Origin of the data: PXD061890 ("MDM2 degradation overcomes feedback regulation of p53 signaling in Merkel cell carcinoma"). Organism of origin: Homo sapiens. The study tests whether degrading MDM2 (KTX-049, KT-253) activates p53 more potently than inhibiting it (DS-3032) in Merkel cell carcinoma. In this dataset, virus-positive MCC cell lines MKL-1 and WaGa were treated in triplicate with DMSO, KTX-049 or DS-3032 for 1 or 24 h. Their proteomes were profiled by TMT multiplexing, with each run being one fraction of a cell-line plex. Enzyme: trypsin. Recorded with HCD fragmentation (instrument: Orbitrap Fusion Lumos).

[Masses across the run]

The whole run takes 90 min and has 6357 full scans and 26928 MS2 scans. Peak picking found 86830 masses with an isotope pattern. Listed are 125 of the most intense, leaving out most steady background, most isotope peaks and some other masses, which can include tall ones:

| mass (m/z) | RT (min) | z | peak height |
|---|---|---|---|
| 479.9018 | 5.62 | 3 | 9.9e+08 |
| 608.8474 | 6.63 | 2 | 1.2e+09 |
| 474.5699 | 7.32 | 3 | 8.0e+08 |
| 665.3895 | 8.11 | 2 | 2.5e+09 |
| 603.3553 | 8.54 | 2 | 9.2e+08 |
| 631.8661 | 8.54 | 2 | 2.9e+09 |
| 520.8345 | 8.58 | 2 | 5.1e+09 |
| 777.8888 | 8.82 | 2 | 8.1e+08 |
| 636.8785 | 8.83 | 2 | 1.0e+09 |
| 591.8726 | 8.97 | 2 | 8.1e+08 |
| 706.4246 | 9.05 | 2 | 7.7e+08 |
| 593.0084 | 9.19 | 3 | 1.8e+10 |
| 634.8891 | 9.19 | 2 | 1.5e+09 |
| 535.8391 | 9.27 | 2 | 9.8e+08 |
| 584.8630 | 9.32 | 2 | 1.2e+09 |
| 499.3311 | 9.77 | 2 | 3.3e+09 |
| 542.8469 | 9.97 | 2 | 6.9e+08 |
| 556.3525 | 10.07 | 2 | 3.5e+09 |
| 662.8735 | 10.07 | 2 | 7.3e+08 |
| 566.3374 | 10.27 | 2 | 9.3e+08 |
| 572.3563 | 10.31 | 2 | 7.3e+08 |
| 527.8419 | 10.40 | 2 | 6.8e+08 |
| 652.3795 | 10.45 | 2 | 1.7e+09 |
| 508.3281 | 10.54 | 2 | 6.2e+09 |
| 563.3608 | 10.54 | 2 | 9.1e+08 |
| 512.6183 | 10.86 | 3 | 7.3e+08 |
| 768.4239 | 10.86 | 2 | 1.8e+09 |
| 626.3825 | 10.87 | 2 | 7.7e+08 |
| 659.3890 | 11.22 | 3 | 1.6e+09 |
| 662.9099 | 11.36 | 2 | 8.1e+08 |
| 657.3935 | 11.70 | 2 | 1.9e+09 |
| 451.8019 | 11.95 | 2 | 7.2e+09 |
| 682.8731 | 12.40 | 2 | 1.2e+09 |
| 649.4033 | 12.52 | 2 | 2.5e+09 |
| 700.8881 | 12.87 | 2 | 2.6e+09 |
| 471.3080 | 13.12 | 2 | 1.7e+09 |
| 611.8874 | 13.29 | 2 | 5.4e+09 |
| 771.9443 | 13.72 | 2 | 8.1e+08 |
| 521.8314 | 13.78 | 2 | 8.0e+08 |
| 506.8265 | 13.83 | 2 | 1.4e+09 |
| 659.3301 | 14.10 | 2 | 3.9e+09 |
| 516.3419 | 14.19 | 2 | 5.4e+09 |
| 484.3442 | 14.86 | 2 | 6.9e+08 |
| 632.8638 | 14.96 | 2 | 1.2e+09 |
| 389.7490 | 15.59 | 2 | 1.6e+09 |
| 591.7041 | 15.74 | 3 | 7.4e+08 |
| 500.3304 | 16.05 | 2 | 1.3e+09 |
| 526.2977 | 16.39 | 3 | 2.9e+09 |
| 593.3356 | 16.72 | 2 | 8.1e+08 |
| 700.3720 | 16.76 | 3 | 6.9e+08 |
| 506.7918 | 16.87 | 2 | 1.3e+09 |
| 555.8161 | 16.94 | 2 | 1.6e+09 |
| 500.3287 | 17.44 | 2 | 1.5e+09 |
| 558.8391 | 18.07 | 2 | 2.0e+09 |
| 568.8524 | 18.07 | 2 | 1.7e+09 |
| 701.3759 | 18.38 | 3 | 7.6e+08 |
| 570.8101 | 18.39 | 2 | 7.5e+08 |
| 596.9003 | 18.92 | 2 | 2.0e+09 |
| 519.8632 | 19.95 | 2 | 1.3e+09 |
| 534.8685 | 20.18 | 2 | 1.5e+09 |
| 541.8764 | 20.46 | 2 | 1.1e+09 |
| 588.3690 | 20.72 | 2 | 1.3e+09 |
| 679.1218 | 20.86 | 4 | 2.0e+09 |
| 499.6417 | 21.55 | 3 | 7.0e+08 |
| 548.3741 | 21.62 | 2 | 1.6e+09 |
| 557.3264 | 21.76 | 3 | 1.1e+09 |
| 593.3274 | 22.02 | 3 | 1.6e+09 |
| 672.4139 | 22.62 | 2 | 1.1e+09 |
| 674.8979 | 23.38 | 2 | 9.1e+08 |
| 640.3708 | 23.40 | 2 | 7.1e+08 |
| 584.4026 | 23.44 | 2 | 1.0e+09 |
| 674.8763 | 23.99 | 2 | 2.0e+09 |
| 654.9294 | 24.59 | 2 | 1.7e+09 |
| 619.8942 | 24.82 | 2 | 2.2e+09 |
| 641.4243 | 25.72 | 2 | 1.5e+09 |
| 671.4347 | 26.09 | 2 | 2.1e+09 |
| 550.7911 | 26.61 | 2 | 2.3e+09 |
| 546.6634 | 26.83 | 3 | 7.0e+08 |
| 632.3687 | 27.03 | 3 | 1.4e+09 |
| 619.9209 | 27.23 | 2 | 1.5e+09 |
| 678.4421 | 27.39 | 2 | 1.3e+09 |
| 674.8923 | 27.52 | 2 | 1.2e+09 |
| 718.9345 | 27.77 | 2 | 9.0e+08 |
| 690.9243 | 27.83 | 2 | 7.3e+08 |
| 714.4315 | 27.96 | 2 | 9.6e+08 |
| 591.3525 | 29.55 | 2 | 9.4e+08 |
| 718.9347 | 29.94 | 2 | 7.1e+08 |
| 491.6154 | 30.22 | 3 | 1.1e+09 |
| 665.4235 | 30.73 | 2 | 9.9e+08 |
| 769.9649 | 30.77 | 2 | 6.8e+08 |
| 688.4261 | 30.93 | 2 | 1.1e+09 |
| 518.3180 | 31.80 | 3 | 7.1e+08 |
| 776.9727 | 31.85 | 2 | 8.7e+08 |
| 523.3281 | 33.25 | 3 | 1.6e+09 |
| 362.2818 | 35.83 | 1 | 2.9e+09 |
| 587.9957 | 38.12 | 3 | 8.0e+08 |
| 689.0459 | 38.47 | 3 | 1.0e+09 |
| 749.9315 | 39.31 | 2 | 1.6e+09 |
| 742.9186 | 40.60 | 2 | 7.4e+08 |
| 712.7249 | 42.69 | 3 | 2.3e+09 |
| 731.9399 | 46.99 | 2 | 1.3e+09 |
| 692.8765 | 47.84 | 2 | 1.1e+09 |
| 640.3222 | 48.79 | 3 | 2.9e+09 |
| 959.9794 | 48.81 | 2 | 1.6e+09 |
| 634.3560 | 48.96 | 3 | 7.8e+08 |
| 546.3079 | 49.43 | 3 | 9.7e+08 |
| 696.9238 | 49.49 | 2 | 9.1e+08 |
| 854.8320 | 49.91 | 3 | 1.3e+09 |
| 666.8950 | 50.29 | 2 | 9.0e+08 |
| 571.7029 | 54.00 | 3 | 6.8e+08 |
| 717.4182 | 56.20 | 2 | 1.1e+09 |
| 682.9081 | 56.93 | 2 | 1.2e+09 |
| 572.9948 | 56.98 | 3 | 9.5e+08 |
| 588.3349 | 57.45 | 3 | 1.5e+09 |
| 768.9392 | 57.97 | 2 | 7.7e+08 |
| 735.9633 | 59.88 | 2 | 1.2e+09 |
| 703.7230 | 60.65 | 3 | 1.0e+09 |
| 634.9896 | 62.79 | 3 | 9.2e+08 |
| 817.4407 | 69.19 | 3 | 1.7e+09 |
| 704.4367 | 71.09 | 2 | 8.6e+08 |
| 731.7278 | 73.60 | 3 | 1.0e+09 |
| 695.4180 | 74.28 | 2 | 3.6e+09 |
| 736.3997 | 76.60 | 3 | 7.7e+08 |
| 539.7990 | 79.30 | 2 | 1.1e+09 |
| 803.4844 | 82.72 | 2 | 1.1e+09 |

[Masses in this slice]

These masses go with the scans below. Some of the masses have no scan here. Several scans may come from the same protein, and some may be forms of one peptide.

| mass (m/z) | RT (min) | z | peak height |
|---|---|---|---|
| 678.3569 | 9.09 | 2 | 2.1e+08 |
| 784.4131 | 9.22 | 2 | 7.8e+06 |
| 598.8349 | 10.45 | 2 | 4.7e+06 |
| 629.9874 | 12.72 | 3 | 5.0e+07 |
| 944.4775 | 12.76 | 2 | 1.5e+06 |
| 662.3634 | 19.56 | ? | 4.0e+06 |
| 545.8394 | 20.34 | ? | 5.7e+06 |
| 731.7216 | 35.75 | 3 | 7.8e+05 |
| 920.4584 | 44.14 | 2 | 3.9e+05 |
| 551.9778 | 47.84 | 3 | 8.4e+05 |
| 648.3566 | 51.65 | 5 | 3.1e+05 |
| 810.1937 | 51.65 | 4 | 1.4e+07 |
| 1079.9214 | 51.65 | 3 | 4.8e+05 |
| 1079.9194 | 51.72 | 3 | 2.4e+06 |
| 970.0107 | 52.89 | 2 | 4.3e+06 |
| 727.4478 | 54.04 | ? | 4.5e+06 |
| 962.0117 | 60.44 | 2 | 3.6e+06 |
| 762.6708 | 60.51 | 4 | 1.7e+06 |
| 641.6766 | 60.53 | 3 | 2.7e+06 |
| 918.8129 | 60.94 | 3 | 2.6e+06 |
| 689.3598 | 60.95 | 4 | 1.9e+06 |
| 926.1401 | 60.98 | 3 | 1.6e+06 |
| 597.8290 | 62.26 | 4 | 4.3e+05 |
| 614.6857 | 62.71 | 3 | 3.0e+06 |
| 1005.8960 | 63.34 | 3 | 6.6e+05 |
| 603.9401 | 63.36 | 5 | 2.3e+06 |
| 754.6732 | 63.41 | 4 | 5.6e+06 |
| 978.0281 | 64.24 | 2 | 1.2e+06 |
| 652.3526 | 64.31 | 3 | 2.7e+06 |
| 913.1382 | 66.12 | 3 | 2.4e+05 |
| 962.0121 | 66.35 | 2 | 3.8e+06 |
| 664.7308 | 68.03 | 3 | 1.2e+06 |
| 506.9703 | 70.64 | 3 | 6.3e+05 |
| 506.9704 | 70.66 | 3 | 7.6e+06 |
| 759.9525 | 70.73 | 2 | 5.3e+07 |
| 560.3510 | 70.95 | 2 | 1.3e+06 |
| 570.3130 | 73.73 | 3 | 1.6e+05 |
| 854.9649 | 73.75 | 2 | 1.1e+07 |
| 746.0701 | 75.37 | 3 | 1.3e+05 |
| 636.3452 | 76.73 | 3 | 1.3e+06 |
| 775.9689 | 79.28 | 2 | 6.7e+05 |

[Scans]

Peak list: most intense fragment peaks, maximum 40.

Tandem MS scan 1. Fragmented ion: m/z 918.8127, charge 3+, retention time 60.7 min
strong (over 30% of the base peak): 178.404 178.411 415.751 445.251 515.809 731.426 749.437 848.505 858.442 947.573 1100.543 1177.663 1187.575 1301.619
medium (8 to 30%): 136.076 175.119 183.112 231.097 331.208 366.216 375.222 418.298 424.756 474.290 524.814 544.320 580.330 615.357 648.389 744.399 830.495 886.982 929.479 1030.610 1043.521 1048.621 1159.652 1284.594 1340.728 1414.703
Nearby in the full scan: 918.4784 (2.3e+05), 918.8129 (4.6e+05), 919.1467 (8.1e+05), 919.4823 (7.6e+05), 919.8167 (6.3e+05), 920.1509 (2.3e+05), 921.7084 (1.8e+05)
Shortlist: {"(tmtpro)-LTETVVTEYLNSGNANEAVNGVR": "99%"}
Assigned peaks: 175.119 is y1 | 331.208 is y3 | 445.251 is y4 | 544.320 is y5 | 615.357 is y6 | 744.399 is y7 | 858.442 is y8 | 929.479 is y9 | 1043.521 is y10 | 1100.543 is y11 | 1187.575 is y12 | 1301.619 is y13 | 1414.703 is y14 | 418.298 is b1 | 648.389 is b3 | 749.437 is b4 | 848.505 is b5 | 947.573 is b6 | 1048.621 is b7 | 1177.663 is b8 | 1340.728 is b9 | 1284.594 is y13-NH3 | 731.426 is b4-H2O | 830.495 is b5-H2O | 1030.610 is b7-H2O | 1159.652 is b8-H2O | 231.097 is internal TE | 136.076 is Imm-Y

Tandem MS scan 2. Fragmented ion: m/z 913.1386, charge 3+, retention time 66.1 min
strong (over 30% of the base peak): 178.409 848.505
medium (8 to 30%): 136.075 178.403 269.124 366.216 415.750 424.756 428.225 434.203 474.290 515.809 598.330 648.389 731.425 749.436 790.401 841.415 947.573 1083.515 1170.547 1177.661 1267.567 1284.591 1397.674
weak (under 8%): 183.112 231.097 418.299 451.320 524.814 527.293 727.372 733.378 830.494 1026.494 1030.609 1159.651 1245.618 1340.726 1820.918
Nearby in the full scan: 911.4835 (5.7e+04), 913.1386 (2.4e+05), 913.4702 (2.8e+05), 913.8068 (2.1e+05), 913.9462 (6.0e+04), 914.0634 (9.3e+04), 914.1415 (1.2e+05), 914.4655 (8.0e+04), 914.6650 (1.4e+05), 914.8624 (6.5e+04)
Compared with scan 1, the neutral mass is about 17.02 Da lighter. The peaks in common include scan 1's b1, b3, b4, b5, b6, b8 and b9. Shifted by that mass: that scan's y4 to 428.225, y5 to 527.293, y6 to 598.330, y7 to 727.372, y8 to 841.415.
Shortlist: {"(tmtpro)-LTETVVTEYLNSGNANEAVN(-nh3)GVR": "70%"}
Assigned peaks: 428.225 is y4 | 527.293 is y5 | 598.330 is y6 | 727.372 is y7 | 841.415 is y8 | 1026.494 is y10 | 1083.515 is y11 | 1170.547 is y12 | 1284.591 is y13 | 1397.674 is y14 | 418.299 is b1 | 648.389 is b3 | 749.436 is b4 | 848.505 is b5 | 947.573 is b6 | 1177.661 is b8 | 1340.726 is b9 | 1267.567 is y13-NH3 | 731.425 is b4-H2O | 830.494 is b5-H2O | 1030.609 is b7-H2O | 1159.651 is b8-H2O | 231.097 is internal TE | 136.075 is Imm-Y

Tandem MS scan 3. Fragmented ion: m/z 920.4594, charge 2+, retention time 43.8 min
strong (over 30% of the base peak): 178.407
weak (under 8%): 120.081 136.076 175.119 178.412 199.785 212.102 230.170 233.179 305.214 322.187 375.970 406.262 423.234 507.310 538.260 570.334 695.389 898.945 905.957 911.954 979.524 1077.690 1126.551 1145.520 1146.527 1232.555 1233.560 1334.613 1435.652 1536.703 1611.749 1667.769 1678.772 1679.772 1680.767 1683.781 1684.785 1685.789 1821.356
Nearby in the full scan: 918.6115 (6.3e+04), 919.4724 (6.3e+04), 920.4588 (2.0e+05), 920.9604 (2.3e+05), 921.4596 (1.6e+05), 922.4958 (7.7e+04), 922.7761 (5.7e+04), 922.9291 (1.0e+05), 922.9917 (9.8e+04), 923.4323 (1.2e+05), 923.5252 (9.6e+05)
Shortlist: {"(tmtpro)-TTTSPFFSEDTFR": "90%"}
Assigned peaks: 175.119 is y1 | 322.187 is y2 | 423.234 is y3 | 538.260 is y4 | 1145.520 is y9 | 1232.555 is y10 | 406.262 is b1 | 507.310 is b2 | 695.389 is b4 | 120.081 is Imm-F | 305.214 is cleaved tag

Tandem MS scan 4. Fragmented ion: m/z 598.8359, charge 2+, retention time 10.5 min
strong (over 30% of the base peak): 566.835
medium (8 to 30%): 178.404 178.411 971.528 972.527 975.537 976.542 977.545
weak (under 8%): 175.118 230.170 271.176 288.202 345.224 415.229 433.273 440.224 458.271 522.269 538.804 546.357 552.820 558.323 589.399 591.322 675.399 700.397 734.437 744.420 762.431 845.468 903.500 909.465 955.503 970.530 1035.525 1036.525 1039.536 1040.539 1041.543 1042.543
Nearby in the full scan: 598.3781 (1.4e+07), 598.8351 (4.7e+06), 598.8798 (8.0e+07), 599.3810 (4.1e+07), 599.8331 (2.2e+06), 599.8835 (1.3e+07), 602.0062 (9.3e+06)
Shortlist: {"(tmtpro)-QLESM(ox)IR": "90%"}
Assigned peaks: 175.118 is y1 | 288.202 is y2 | 522.269 is y4 | 433.273 is b1 | 546.357 is b2 | 675.399 is b3 | 762.431 is b4 | 909.465 is b5 | 271.176 is y2-NH3 | 458.271 is y4-CH4SO | 700.397 is y6-CH4SO | 744.420 is b4-H2O | 845.468 is b5-CH4SO | 734.437 is a4 | 566.835 is p-CH4SO++

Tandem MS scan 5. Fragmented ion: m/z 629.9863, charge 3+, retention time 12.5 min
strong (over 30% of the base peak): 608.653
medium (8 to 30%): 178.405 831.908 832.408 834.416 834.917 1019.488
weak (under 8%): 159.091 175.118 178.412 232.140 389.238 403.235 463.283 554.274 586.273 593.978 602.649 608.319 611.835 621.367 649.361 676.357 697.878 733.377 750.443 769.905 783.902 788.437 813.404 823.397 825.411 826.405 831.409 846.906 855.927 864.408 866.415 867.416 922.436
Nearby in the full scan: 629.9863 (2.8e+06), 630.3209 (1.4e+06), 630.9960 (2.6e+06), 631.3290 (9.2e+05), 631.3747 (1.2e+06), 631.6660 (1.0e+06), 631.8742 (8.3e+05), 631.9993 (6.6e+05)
Shortlist: {"(tmtpro)-TGWRPGSGFTNTM(ox)R": "85%"}
Assigned peaks: 175.118 is y1 | 463.283 is b2 | 649.361 is b3 | 403.235 is b4++ | 676.357 is b10++ | 733.377 is b11++ | 783.902 is b12++ | 922.436 is y9-CH4SO | 1019.488 is y10-CH4SO | 788.437 is b4-NH3 | 621.367 is a3 | 608.653 is p-CH4SO+++ | 159.091 is Imm-W

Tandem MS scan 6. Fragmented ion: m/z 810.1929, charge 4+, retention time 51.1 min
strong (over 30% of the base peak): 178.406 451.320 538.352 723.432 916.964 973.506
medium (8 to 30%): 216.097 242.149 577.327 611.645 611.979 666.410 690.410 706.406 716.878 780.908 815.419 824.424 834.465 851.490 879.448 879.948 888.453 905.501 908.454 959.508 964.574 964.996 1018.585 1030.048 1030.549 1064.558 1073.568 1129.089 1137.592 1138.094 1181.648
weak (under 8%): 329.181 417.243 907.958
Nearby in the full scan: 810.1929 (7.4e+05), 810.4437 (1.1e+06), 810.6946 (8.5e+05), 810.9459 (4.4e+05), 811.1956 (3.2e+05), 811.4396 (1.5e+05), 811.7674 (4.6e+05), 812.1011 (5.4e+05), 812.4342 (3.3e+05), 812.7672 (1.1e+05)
Shortlist: {"(tmtpro)-SQGLSQLYHNQSQGLLSQLQGQSK(tmtpro)": "99%"}
Assigned peaks: 451.320 is y1 | 538.352 is y2 | 666.410 is y3 | 723.432 is y4 | 851.490 is y5 | 964.574 is y6 | 577.327 is b3 | 690.410 is b4 | 905.501 is b6 | 1018.585 is b7 | 1181.648 is b8 | 716.878 is b10++ | 780.908 is b11++ | 824.424 is b12++ | 888.453 is b13++ | 916.964 is b14++ | 973.506 is b15++ | 1030.048 is b16++ | 1073.568 is b17++ | 1137.592 is b18++ | 706.406 is y4-NH3 | 834.465 is y5-NH3 | 417.243 is y5-H2O++ | 815.419 is b12-H2O++ | 879.448 is b13-H2O++ | 879.948 is b13-NH3++ | 907.958 is b14-H2O++ | 908.454 is b14-NH3++ | 964.996 is b15-NH3++ | 1064.558 is b17-H2O++ | 1129.089 is b18-NH3++ | 216.097 is internal SQ | 242.149 is internal QL | 329.181 is internal LSQ | 1030.549 is b16++ isotope | 1138.094 is b18++ isotope

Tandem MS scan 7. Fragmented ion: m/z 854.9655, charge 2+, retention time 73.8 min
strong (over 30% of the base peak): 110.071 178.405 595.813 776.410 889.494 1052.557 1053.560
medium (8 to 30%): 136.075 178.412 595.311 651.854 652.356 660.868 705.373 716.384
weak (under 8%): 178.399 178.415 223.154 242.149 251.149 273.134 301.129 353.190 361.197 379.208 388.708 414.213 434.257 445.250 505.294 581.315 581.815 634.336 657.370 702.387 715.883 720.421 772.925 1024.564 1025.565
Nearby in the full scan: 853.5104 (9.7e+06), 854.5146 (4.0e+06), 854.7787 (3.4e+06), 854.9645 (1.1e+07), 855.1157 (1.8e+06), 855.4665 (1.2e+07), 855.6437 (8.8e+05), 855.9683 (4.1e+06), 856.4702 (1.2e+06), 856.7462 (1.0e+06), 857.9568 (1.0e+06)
Shortlist: {"(tmtpro)-EAEAAIYHLQLF": "99%"}
Assigned peaks: 657.370 is y5 | 434.257 is b1 | 505.294 is b2 | 634.336 is b3 | 705.373 is b4 | 776.410 is b5 | 889.494 is b6 | 1052.557 is b7 | 595.311 is b8++ | 651.854 is b9++ | 715.883 is b10++ | 1024.564 is a7 | 379.208 is internal HLQ | 414.213 is internal IYH | 110.071 is Imm-H | 136.075 is Imm-Y

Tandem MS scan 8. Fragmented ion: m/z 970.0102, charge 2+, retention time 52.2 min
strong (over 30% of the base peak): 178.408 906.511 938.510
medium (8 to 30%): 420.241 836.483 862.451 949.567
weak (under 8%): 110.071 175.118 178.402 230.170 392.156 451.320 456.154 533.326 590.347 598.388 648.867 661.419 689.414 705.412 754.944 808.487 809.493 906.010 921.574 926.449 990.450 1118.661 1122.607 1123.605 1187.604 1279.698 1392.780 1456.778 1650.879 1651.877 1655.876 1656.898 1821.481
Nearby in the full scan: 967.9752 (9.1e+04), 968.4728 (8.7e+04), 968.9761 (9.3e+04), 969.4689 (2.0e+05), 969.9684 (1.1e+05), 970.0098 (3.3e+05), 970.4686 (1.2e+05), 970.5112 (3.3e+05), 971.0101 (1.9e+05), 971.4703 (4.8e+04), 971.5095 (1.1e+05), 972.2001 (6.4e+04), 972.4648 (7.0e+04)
Shortlist: {"(tmtpro)-DLGVFIPAPM(ox)AQGM(ox)R": "90%"}
Assigned peaks: 175.118 is y1 | 990.450 is y9 | 420.241 is b1 | 533.326 is b2 | 590.347 is b3 | 689.414 is b4 | 836.483 is b5 | 949.567 is b6 | 926.449 is y9-CH4SO | 661.419 is a4 | 808.487 is a5 | 921.574 is a6

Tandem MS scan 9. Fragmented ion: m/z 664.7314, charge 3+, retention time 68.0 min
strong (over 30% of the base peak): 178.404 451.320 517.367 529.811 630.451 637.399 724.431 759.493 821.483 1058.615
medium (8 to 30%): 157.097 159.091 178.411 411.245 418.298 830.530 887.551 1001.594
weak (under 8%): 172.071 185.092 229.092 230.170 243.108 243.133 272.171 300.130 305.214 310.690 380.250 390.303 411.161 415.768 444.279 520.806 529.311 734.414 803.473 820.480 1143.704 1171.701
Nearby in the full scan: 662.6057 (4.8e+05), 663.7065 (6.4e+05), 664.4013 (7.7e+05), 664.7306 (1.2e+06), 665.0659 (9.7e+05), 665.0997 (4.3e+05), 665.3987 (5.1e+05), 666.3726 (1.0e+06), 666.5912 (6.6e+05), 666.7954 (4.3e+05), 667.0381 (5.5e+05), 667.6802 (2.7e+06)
Shortlist: {"(tmtpro)-IVLEAGNGLPSWK(tmtpro)": "99%"}
Assigned peaks: 451.320 is y1 | 637.399 is y2 | 724.431 is y3 | 821.483 is y4 | 411.245 is y4++ | 418.298 is b1 | 517.367 is b2 | 630.451 is b3 | 759.493 is b4 | 830.530 is b5 | 887.551 is b6 | 1001.594 is b7 | 1058.615 is b8 | 1171.701 is b9 | 310.690 is y2-NH3++ | 803.473 is y4-H2O | 390.303 is a1 | 1143.704 is a9 | 157.097 is internal PS-CO | 172.071 is internal GN | 185.092 is internal PS | 229.092 is internal GNG | 243.108 is internal AGN | 243.133 is internal LE | 300.130 is internal AGNG | 159.091 is Imm-W | 305.214 is cleaved tag

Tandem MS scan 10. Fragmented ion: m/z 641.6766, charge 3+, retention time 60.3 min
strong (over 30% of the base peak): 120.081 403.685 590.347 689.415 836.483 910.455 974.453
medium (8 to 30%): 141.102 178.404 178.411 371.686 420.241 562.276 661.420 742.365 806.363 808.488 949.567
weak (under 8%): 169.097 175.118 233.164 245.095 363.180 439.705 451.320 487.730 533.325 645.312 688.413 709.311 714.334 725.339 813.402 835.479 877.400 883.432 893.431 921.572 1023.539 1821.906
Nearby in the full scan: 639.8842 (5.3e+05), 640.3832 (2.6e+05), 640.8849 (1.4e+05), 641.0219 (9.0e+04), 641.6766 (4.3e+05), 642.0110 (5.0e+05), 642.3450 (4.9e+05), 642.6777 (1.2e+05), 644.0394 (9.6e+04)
Against scan 8, this peptide measures about 16.00 Da lighter. Shared peaks include scan 8's b1, b2, b3, b4, b5, b6 and y1. Shifted by that mass: that scan's y9 to 974.453.
Shortlist: {"(tmtpro)-DLGVFIPAPM(ox)AQGMR": "99%"}
Assigned peaks: 175.118 is y1 | 363.180 is y3 | 562.276 is y5 | 709.311 is y6 | 806.363 is y7 | 403.685 is y7++ | 877.400 is y8 | 974.453 is y9 | 487.730 is y9++ | 420.241 is b1 | 533.325 is b2 | 590.347 is b3 | 689.415 is b4 | 836.483 is b5 | 949.567 is b6 | 645.312 is y6-CH4SO | 742.365 is y7-CH4SO | 371.686 is y7-CH4SO++ | 813.402 is y8-CH4SO | 910.455 is y9-CH4SO | 1023.539 is y10-CH4SO | 661.420 is a4 | 808.488 is a5 | 921.572 is a6 | 141.102 is internal PA-CO | 169.097 is internal PA | 245.095 is internal PM(ox) | 120.081 is Imm-F

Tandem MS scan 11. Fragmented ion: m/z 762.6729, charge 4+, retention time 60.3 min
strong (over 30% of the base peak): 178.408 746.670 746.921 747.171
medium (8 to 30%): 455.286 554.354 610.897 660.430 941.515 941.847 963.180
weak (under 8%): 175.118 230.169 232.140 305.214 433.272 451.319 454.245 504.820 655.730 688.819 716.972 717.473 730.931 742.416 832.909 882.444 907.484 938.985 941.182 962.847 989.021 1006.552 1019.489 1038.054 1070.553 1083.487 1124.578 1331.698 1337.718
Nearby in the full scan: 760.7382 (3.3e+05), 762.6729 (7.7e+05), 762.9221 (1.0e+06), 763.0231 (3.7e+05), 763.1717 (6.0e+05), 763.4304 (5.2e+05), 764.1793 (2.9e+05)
Shortlist: {"(tmtpro)-K(tmtpro)GDVVIVLTGW(diox)RPGSGFTNTM(ox)R": "30%", "(tmtpro)-K(tmtpro)GDVVIVLTGW(diox)RP(ox)GSGFTNTMR": "10%"}
Same sequence; the site is what is uncertain.
Assigned peaks (best match): 175.118 is y1 | 1083.487 is y10 | 455.286 is b3++ | 504.820 is b4++ | 554.354 is b5++ | 610.897 is b6++ | 660.430 is b7++ | 716.972 is b8++ | 655.730 is b12+++ | 1019.489 is y10-CH4SO | 746.670 is p-CH4SO++++ | 305.214 is cleaved tag | 717.473 is b8++ isotope | 746.921 is p-CH4SO++++ isotope | 747.171 is p-CH4SO++++ 2nd isotope

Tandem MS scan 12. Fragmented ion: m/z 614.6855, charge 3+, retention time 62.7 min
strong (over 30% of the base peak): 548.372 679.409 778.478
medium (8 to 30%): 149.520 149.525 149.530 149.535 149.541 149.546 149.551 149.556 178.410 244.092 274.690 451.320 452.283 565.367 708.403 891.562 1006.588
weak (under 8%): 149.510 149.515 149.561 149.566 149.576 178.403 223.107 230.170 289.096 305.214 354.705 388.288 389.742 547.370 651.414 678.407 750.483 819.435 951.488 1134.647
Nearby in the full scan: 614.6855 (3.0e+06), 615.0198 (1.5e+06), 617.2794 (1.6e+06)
Shortlist: {"(tmtpro)-FLNVLDQC(cam)PK(tmtpro)": "99%"}
Assigned peaks: 451.320 is y1 | 548.372 is y2 | 274.690 is y2++ | 708.403 is y3 | 354.705 is y3++ | 951.488 is y5 | 452.283 is b1 | 565.367 is b2 | 679.409 is b3 | 778.478 is b4 | 891.562 is b5 | 1006.588 is b6 | 1134.647 is b7 | 819.435 is y4-NH3 | 651.414 is a3 | 750.483 is a4 | 244.092 is internal DQ | 289.096 is internal QC(cam) | 305.214 is cleaved tag

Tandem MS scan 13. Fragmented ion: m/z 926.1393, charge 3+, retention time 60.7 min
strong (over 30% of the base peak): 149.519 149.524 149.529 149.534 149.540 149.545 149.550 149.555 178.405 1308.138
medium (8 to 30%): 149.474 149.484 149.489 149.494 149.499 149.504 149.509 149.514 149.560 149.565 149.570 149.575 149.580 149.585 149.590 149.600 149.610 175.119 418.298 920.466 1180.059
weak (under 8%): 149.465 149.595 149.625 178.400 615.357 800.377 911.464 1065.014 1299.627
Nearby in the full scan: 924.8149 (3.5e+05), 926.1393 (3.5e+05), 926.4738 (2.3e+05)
Shortlist: unassigned

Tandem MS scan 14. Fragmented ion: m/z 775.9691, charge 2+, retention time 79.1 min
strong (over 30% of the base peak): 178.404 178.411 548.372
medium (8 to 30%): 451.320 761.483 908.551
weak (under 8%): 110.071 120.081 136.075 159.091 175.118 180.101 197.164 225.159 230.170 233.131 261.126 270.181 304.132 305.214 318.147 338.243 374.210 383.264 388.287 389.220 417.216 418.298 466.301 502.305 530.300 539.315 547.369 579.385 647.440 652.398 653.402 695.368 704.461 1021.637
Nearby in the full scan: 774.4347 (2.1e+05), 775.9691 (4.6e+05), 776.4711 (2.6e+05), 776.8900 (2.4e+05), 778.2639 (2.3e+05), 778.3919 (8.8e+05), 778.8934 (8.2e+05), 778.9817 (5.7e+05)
Shortlist: {"GVLLM(ox)LFGGVPK(tmtpro)": "99%"}
Assigned peaks: 451.320 is y1 | 548.372 is y2 | 647.440 is y3 | 704.461 is y4 | 761.483 is y5 | 908.551 is y6 | 1021.637 is y7 | 270.181 is b3 | 383.264 is b4 | 530.300 is b5 | 466.301 is b5-CH4SO | 579.385 is b6-CH4SO | 502.305 is a5 | 233.131 is internal LM(ox)-CO | 261.126 is internal LM(ox) | 374.210 is internal LLM(ox) | 120.081 is Imm-F | 305.214 is cleaved tag

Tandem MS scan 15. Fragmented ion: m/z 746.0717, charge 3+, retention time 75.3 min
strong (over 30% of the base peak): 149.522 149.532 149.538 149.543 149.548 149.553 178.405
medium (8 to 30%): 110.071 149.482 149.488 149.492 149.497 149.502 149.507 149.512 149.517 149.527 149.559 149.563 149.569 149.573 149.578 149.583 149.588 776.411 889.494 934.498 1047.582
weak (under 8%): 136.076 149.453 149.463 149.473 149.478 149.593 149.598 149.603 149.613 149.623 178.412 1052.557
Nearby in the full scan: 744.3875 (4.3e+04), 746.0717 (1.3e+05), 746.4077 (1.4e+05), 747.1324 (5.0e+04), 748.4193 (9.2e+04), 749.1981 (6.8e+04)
Against scan 7, this peptide measures about 527.28 Da heavier. The peaks in common include scan 7's b5, b6 and b7.
Shortlist: {"(tmtpro)-EAEAAIYHLQLFEELR": "90%"}
Assigned peaks: 934.498 is y7 | 1047.582 is y8 | 776.411 is b5 | 889.494 is b6 | 1052.557 is b7 | 110.071 is Imm-H | 136.076 is Imm-Y

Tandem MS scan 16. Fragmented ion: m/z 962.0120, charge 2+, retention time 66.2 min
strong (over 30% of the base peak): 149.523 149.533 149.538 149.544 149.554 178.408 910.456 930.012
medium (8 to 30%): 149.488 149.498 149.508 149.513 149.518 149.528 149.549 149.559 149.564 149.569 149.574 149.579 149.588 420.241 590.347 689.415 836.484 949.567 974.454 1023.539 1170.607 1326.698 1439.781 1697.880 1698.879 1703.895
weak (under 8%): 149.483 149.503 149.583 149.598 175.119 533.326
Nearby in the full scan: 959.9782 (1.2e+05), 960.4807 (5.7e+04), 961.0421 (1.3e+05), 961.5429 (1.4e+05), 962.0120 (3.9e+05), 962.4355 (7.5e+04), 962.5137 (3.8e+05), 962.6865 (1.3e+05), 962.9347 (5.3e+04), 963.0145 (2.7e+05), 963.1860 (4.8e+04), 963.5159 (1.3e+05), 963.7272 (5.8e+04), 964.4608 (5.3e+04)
Shortlist: {"(tmtpro)-DLGVFIPAPM(ox)AQGMR": "50%", "(tmtpro)-DLGVFIPAPMAQGM(ox)R": "40%"}
Same sequence; the site is what is uncertain.
Assigned peaks (best match): 175.119 is y1 | 974.454 is y9 | 420.241 is b1 | 533.326 is b2 | 590.347 is b3 | 689.415 is b4 | 836.484 is b5 | 949.567 is b6 | 910.456 is y9-CH4SO | 1023.539 is y10-CH4SO | 1170.607 is y11-CH4SO | 1326.698 is y13-CH4SO | 1439.781 is y14-CH4SO | 930.012 is p-CH4SO++

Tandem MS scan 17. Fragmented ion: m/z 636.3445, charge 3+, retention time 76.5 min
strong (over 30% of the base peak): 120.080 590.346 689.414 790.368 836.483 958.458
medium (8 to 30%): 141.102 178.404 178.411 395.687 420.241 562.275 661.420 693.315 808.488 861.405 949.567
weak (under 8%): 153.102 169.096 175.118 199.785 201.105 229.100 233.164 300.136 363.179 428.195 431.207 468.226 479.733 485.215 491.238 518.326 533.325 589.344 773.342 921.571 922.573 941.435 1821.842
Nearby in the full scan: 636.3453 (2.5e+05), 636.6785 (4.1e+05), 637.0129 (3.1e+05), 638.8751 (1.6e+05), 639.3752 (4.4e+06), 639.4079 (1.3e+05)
Against scan 10, the neutral mass is about 16.00 Da lighter. Shared peaks include scan 10's b2, b3, b4, b5, b6, y1, y3 and y5. Moved by the same mass, divided by the ion's charge: scan 10's y6 to 693.315, y7 to 790.368, y7++ to 395.687, y8 to 861.405, y9 to 958.458.
Shortlist: {"(tmtpro)-DLGVFIPAPMAQGMR": "99%"}
Assigned peaks: 175.118 is y1 | 363.179 is y3 | 491.238 is y4 | 562.275 is y5 | 693.315 is y6 | 790.368 is y7 | 395.687 is y7++ | 861.405 is y8 | 431.207 is y8++ | 958.458 is y9 | 479.733 is y9++ | 420.241 is b1 | 533.325 is b2 | 590.346 is b3 | 689.414 is b4 | 836.483 is b5 | 949.567 is b6 | 773.342 is y7-NH3 | 941.435 is y9-NH3 | 661.420 is a4 | 808.488 is a5 | 921.571 is a6 | 141.102 is internal PA-CO | 169.096 is internal PA | 201.105 is internal PM-CO | 229.100 is internal PM | 300.136 is internal APM | 428.195 is internal PMAQ | 468.226 is internal PAPMA | 485.215 is internal PMAQG | 120.080 is Imm-F | 922.573 is a6 isotope

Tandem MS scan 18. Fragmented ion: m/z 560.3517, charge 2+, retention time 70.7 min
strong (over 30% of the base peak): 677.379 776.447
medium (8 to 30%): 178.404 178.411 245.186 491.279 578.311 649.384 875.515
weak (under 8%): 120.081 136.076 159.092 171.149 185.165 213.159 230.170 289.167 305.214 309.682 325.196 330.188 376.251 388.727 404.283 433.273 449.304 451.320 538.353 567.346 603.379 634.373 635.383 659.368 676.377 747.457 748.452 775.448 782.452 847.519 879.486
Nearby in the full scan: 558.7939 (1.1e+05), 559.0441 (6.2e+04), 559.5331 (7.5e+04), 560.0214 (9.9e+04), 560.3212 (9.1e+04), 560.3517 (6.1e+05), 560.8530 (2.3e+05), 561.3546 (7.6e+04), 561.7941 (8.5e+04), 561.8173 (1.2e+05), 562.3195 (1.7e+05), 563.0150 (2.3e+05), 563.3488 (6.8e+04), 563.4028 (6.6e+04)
Shortlist: no confident match

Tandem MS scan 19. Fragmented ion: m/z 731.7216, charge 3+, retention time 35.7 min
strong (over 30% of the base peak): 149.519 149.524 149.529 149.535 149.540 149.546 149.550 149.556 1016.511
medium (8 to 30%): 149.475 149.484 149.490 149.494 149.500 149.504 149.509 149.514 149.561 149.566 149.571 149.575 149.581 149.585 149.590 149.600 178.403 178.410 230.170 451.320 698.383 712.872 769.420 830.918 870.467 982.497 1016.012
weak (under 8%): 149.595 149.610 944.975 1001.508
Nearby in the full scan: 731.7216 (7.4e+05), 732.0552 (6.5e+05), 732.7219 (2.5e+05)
Shortlist: {"(tmtpro)-LDRPC(cam)FVMTASC(cam)K(tmtpro)": "90%"}
Assigned peaks: 451.320 is y1 | 698.383 is y3 | 769.420 is y4 | 870.467 is y5 | 1001.508 is y6 | 830.918 is y11++ | 712.872 is b9++

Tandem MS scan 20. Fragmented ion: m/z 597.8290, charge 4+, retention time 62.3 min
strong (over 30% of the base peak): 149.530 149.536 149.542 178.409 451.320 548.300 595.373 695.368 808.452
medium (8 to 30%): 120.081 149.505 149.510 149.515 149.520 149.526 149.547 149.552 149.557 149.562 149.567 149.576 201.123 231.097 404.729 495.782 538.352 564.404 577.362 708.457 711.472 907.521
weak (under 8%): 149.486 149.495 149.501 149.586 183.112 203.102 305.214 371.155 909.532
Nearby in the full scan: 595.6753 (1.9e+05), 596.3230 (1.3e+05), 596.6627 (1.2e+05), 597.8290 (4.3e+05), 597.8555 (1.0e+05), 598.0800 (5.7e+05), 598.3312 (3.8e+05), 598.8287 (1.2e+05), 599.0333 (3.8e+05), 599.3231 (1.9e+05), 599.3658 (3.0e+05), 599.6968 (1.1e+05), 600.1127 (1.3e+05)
Shortlist: {"(tmtpro)-GADFLVTEVENGGSLGSK(tmtpro)": "99%"}
Assigned peaks: 451.320 is y1 | 538.352 is y2 | 595.373 is y3 | 708.457 is y4 | 909.532 is y7 | 548.300 is b3 | 695.368 is b4 | 808.452 is b5 | 907.521 is b6 | 577.362 is y3-H2O | 183.112 is internal VT-H2O | 201.123 is internal VT | 203.102 is internal TE-CO | 231.097 is internal TE | 120.081 is Imm-F | 305.214 is cleaved tag

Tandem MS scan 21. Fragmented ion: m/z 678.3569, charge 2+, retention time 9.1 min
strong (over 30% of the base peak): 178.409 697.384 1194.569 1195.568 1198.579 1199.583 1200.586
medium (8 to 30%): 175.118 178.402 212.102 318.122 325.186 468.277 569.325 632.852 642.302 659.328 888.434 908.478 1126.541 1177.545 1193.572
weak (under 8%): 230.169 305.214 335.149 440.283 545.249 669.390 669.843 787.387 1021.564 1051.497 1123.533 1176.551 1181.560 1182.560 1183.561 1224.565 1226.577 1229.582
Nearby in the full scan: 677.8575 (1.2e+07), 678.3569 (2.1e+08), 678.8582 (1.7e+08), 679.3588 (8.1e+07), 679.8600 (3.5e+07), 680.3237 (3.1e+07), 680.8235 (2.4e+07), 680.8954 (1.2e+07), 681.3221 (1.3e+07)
Shortlist: {"(tmtpro)-YTQPNIC(cam)R": "99%"}
Assigned peaks: 175.118 is y1 | 335.149 is y2 | 659.328 is y5 | 787.387 is y6 | 888.434 is y7 | 468.277 is b1 | 569.325 is b2 | 697.384 is b3 | 908.478 is b5 | 1021.564 is b6 | 318.122 is y2-NH3 | 545.249 is y4-NH3 | 642.302 is y5-NH3 | 440.283 is a1 | 669.390 is a3 | 669.843 is p-NH3++ | 325.186 is internal PNI | 305.214 is cleaved tag

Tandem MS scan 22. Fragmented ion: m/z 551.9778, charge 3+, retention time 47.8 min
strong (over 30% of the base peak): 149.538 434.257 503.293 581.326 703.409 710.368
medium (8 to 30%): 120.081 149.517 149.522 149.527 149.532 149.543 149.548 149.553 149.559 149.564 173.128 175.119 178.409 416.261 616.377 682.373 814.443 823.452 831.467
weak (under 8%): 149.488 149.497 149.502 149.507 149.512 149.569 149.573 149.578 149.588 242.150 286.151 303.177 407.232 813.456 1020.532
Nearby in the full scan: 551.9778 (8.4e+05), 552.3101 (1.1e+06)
Shortlist: {"(tmtpro)-EFELQSLSLQR": "99%"}
Assigned peaks: 175.119 is y1 | 303.177 is y2 | 416.261 is y3 | 503.293 is y4 | 616.377 is y5 | 703.409 is y6 | 831.467 is y7 | 434.257 is b1 | 581.326 is b2 | 710.368 is b3 | 823.452 is b4 | 286.151 is y2-NH3 | 813.456 is y7-H2O | 814.443 is y7-NH3 | 407.232 is y7-H2O++ | 1020.532 is b6-H2O | 682.373 is a3 | 242.150 is internal LQ | 120.081 is Imm-F

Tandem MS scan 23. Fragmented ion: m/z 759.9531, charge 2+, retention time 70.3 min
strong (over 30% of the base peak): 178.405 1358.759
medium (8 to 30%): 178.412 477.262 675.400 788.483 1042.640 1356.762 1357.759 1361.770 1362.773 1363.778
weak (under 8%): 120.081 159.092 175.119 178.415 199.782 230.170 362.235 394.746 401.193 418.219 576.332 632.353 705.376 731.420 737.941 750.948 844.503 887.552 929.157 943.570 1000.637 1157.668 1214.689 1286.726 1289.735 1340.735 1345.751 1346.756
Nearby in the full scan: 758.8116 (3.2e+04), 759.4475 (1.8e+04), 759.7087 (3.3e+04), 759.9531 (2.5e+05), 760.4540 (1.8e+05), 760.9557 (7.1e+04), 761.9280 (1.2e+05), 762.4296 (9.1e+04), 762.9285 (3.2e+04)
Shortlist: {"(tmtpro)-GDVVIVLTGWR": "99%"}
Assigned peaks: 175.119 is y1 | 418.219 is y3 | 632.353 is y5 | 731.420 is y6 | 844.503 is y7 | 943.570 is y8 | 1042.640 is y9 | 1157.668 is y10 | 362.235 is b1 | 477.262 is b2 | 576.332 is b3 | 675.400 is b4 | 788.483 is b5 | 887.552 is b6 | 1000.637 is b7 | 401.193 is y3-NH3 | 750.948 is p-H2O++ | 159.092 is Imm-W

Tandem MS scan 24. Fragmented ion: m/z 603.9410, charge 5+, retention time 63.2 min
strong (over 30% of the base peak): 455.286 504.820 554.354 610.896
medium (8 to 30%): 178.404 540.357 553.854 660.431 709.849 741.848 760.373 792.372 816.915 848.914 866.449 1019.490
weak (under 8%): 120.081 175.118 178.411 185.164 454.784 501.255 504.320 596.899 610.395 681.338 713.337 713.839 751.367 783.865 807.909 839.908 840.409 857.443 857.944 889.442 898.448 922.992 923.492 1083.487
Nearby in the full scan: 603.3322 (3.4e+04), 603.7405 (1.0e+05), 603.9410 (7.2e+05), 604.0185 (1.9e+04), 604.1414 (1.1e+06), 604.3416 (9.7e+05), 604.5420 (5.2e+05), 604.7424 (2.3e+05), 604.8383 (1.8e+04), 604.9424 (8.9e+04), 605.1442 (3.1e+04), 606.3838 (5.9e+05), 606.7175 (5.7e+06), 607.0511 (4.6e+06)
Shortlist: {"(tmtpro)-K(tmtpro)GDVVIVLTGWRPGSGFTNTM(ox)R": "90%"}
Assigned peaks: 175.118 is y1 | 1083.487 is y10 | 713.337 is y12++ | 741.848 is y13++ | 792.372 is y14++ | 848.914 is y15++ | 898.448 is y16++ | 455.286 is b3++ | 504.820 is b4++ | 554.354 is b5++ | 610.896 is b6++ | 660.431 is b7++ | 1019.490 is y10-CH4SO | 681.338 is y12-CH4SO++ | 709.849 is y13-CH4SO++ | 760.373 is y14-CH4SO++ | 783.865 is y14-NH3++ | 816.915 is y15-CH4SO++ | 839.908 is y15-H2O++ | 866.449 is y16-CH4SO++ | 889.442 is y16-H2O++ | 501.255 is internal TGWR | 120.081 is Imm-F | 713.839 is y12++ isotope | 840.409 is y15-H2O++ isotope

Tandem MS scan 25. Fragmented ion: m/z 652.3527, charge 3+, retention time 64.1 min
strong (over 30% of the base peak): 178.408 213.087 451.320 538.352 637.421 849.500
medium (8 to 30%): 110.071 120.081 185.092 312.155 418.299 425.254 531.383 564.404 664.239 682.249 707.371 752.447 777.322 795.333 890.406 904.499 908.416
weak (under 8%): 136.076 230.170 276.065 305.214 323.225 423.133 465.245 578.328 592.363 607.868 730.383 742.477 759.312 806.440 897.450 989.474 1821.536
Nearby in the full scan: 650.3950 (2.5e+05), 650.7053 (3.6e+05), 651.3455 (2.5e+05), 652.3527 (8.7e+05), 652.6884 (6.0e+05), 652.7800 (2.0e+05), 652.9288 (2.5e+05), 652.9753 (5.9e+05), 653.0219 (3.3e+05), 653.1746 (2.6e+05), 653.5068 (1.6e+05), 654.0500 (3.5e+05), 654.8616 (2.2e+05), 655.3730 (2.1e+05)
Shortlist: {"C(cam)DFTGTLIVVPDVSK(tmtpro)": "99%"}
Assigned peaks: 451.320 is y1 | 538.352 is y2 | 637.421 is y3 | 752.447 is y4 | 849.500 is y5 | 425.254 is y5++ | 276.065 is b2 | 423.133 is b3 | 682.249 is b6 | 795.333 is b7 | 908.416 is b8 | 664.239 is b6-H2O | 777.322 is b7-H2O | 890.406 is b8-H2O | 989.474 is b9-H2O | 185.092 is internal PD-CO | 213.087 is internal PD | 312.155 is internal VPD | 120.081 is Imm-F | 305.214 is cleaved tag

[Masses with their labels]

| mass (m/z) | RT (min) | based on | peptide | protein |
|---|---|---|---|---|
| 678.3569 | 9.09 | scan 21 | (tmtpro)-YTQPNIC(cam)R | MCM6 |
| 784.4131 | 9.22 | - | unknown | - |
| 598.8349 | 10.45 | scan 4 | (tmtpro)-QLESM(ox)IR | MCM6 |
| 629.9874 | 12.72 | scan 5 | (tmtpro)-TGWRPGSGFTNTM(ox)R | PKM |
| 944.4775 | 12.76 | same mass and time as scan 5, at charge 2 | (tmtpro)-TGWRPGSGFTNTM(ox)R | PKM |
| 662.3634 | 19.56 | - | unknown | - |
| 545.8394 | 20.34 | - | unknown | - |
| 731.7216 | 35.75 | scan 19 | (tmtpro)-LDRPC(cam)FVMTASC(cam)K(tmtpro) | TRAPPC14 |
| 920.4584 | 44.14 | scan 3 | (tmtpro)-TTTSPFFSEDTFR | ZNF827 |
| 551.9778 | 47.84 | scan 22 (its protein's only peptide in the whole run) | (tmtpro)-EFELQSLSLQR | MTCL2 (rests on one peptide) |
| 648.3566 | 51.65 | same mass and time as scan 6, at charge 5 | (tmtpro)-SQGLSQLYHNQSQGLLSQLQGQSK(tmtpro) | EIF4G2 |
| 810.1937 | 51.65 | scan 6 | (tmtpro)-SQGLSQLYHNQSQGLLSQLQGQSK(tmtpro) | EIF4G2 |
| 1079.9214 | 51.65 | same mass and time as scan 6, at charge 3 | (tmtpro)-SQGLSQLYHNQSQGLLSQLQGQSK(tmtpro) | EIF4G2 |
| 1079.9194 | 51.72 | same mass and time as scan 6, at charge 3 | (tmtpro)-SQGLSQLYHNQSQGLLSQLQGQSK(tmtpro) | EIF4G2 |
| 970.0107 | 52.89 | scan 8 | (tmtpro)-DLGVFIPAPM(ox)AQGM(ox)R | EIF4G2 |
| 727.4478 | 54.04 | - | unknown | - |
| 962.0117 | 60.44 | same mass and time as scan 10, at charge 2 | (tmtpro)-DLGVFIPAPM(ox)AQGMR | EIF4G2 |
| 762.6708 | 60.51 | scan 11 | (tmtpro)-K(tmtpro)GDVVIVLTGW(diox)RPGSGFTNTM(ox)R (only a guess) | PKM, if the peptide is right |
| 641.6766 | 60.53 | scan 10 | (tmtpro)-DLGVFIPAPM(ox)AQGMR | EIF4G2 |
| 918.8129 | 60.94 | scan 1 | (tmtpro)-LTETVVTEYLNSGNANEAVNGVR | EIF4G2 |
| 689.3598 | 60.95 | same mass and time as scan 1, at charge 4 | (tmtpro)-LTETVVTEYLNSGNANEAVNGVR | EIF4G2 |
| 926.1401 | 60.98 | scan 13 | unknown | - |
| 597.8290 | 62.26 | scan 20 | (tmtpro)-GADFLVTEVENGGSLGSK(tmtpro) | PKM |
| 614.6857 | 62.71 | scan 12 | (tmtpro)-FLNVLDQC(cam)PK(tmtpro) | EIF4G2 |
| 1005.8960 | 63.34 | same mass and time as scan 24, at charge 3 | (tmtpro)-K(tmtpro)GDVVIVLTGWRPGSGFTNTM(ox)R | PKM |
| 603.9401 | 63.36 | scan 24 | (tmtpro)-K(tmtpro)GDVVIVLTGWRPGSGFTNTM(ox)R | PKM |
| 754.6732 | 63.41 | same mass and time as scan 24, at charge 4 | (tmtpro)-K(tmtpro)GDVVIVLTGWRPGSGFTNTM(ox)R | PKM |
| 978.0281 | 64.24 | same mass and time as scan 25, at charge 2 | C(cam)DFTGTLIVVPDVSK(tmtpro) | MCM6 |
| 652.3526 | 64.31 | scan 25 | C(cam)DFTGTLIVVPDVSK(tmtpro) | MCM6 |
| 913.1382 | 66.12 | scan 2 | (tmtpro)-LTETVVTEYLNSGNANEAVN(-nh3)GVR (uncertain) | EIF4G2, if the peptide is right |
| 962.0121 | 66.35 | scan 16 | (tmtpro)-DLGVFIPAPM(ox)AQGMR (site uncertain) | EIF4G2 |
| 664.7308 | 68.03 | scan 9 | (tmtpro)-IVLEAGNGLPSWK(tmtpro) | ZNF827 |
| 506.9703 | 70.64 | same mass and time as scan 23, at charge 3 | (tmtpro)-GDVVIVLTGWR | PKM |
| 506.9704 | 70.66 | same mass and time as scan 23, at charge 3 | (tmtpro)-GDVVIVLTGWR | PKM |
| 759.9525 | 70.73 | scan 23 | (tmtpro)-GDVVIVLTGWR | PKM |
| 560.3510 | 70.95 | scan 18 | unknown | - |
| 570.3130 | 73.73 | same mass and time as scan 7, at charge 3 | (tmtpro)-EAEAAIYHLQLF | PKM |
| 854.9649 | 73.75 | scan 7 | (tmtpro)-EAEAAIYHLQLF | PKM |
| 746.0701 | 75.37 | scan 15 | (tmtpro)-EAEAAIYHLQLFEELR | PKM |
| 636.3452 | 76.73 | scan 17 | (tmtpro)-DLGVFIPAPMAQGMR | EIF4G2 |
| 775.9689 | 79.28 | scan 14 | GVLLM(ox)LFGGVPK(tmtpro) | MCM6 |

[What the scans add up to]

- Scans 1, 6, 8, 10, 12, 16 and 17: 4 peptides of Eukaryotic translation initiation factor 4 gamma 2 (EIF4G2, P78344). These scans cover residues 333-347, 432-455, 547-569 and 622-631 of its 907 residues. Scan 2 may belong here too.
- Scans 3 and 9: 2 peptides of Zinc finger protein 827 (ZNF827, Q17R98). These scans cover residues 757-769 and 799-811 of its 1081 residues.
- Scans 4, 14, 21 and 25: 4 peptides of DNA replication licensing factor MCM6 (MCM6, Q14566). These scans cover residues 174-181, 242-256, 367-378 and 620-626 of its 821 residues.
- Scans 5, 7, 15, 20, 23 and 24: 6 peptides of Pyruvate kinase PKM (PKM, P14618). These scans cover residues 189-206, 384-399 and 505-526 of its 531 residues. Scan 11 may belong here too.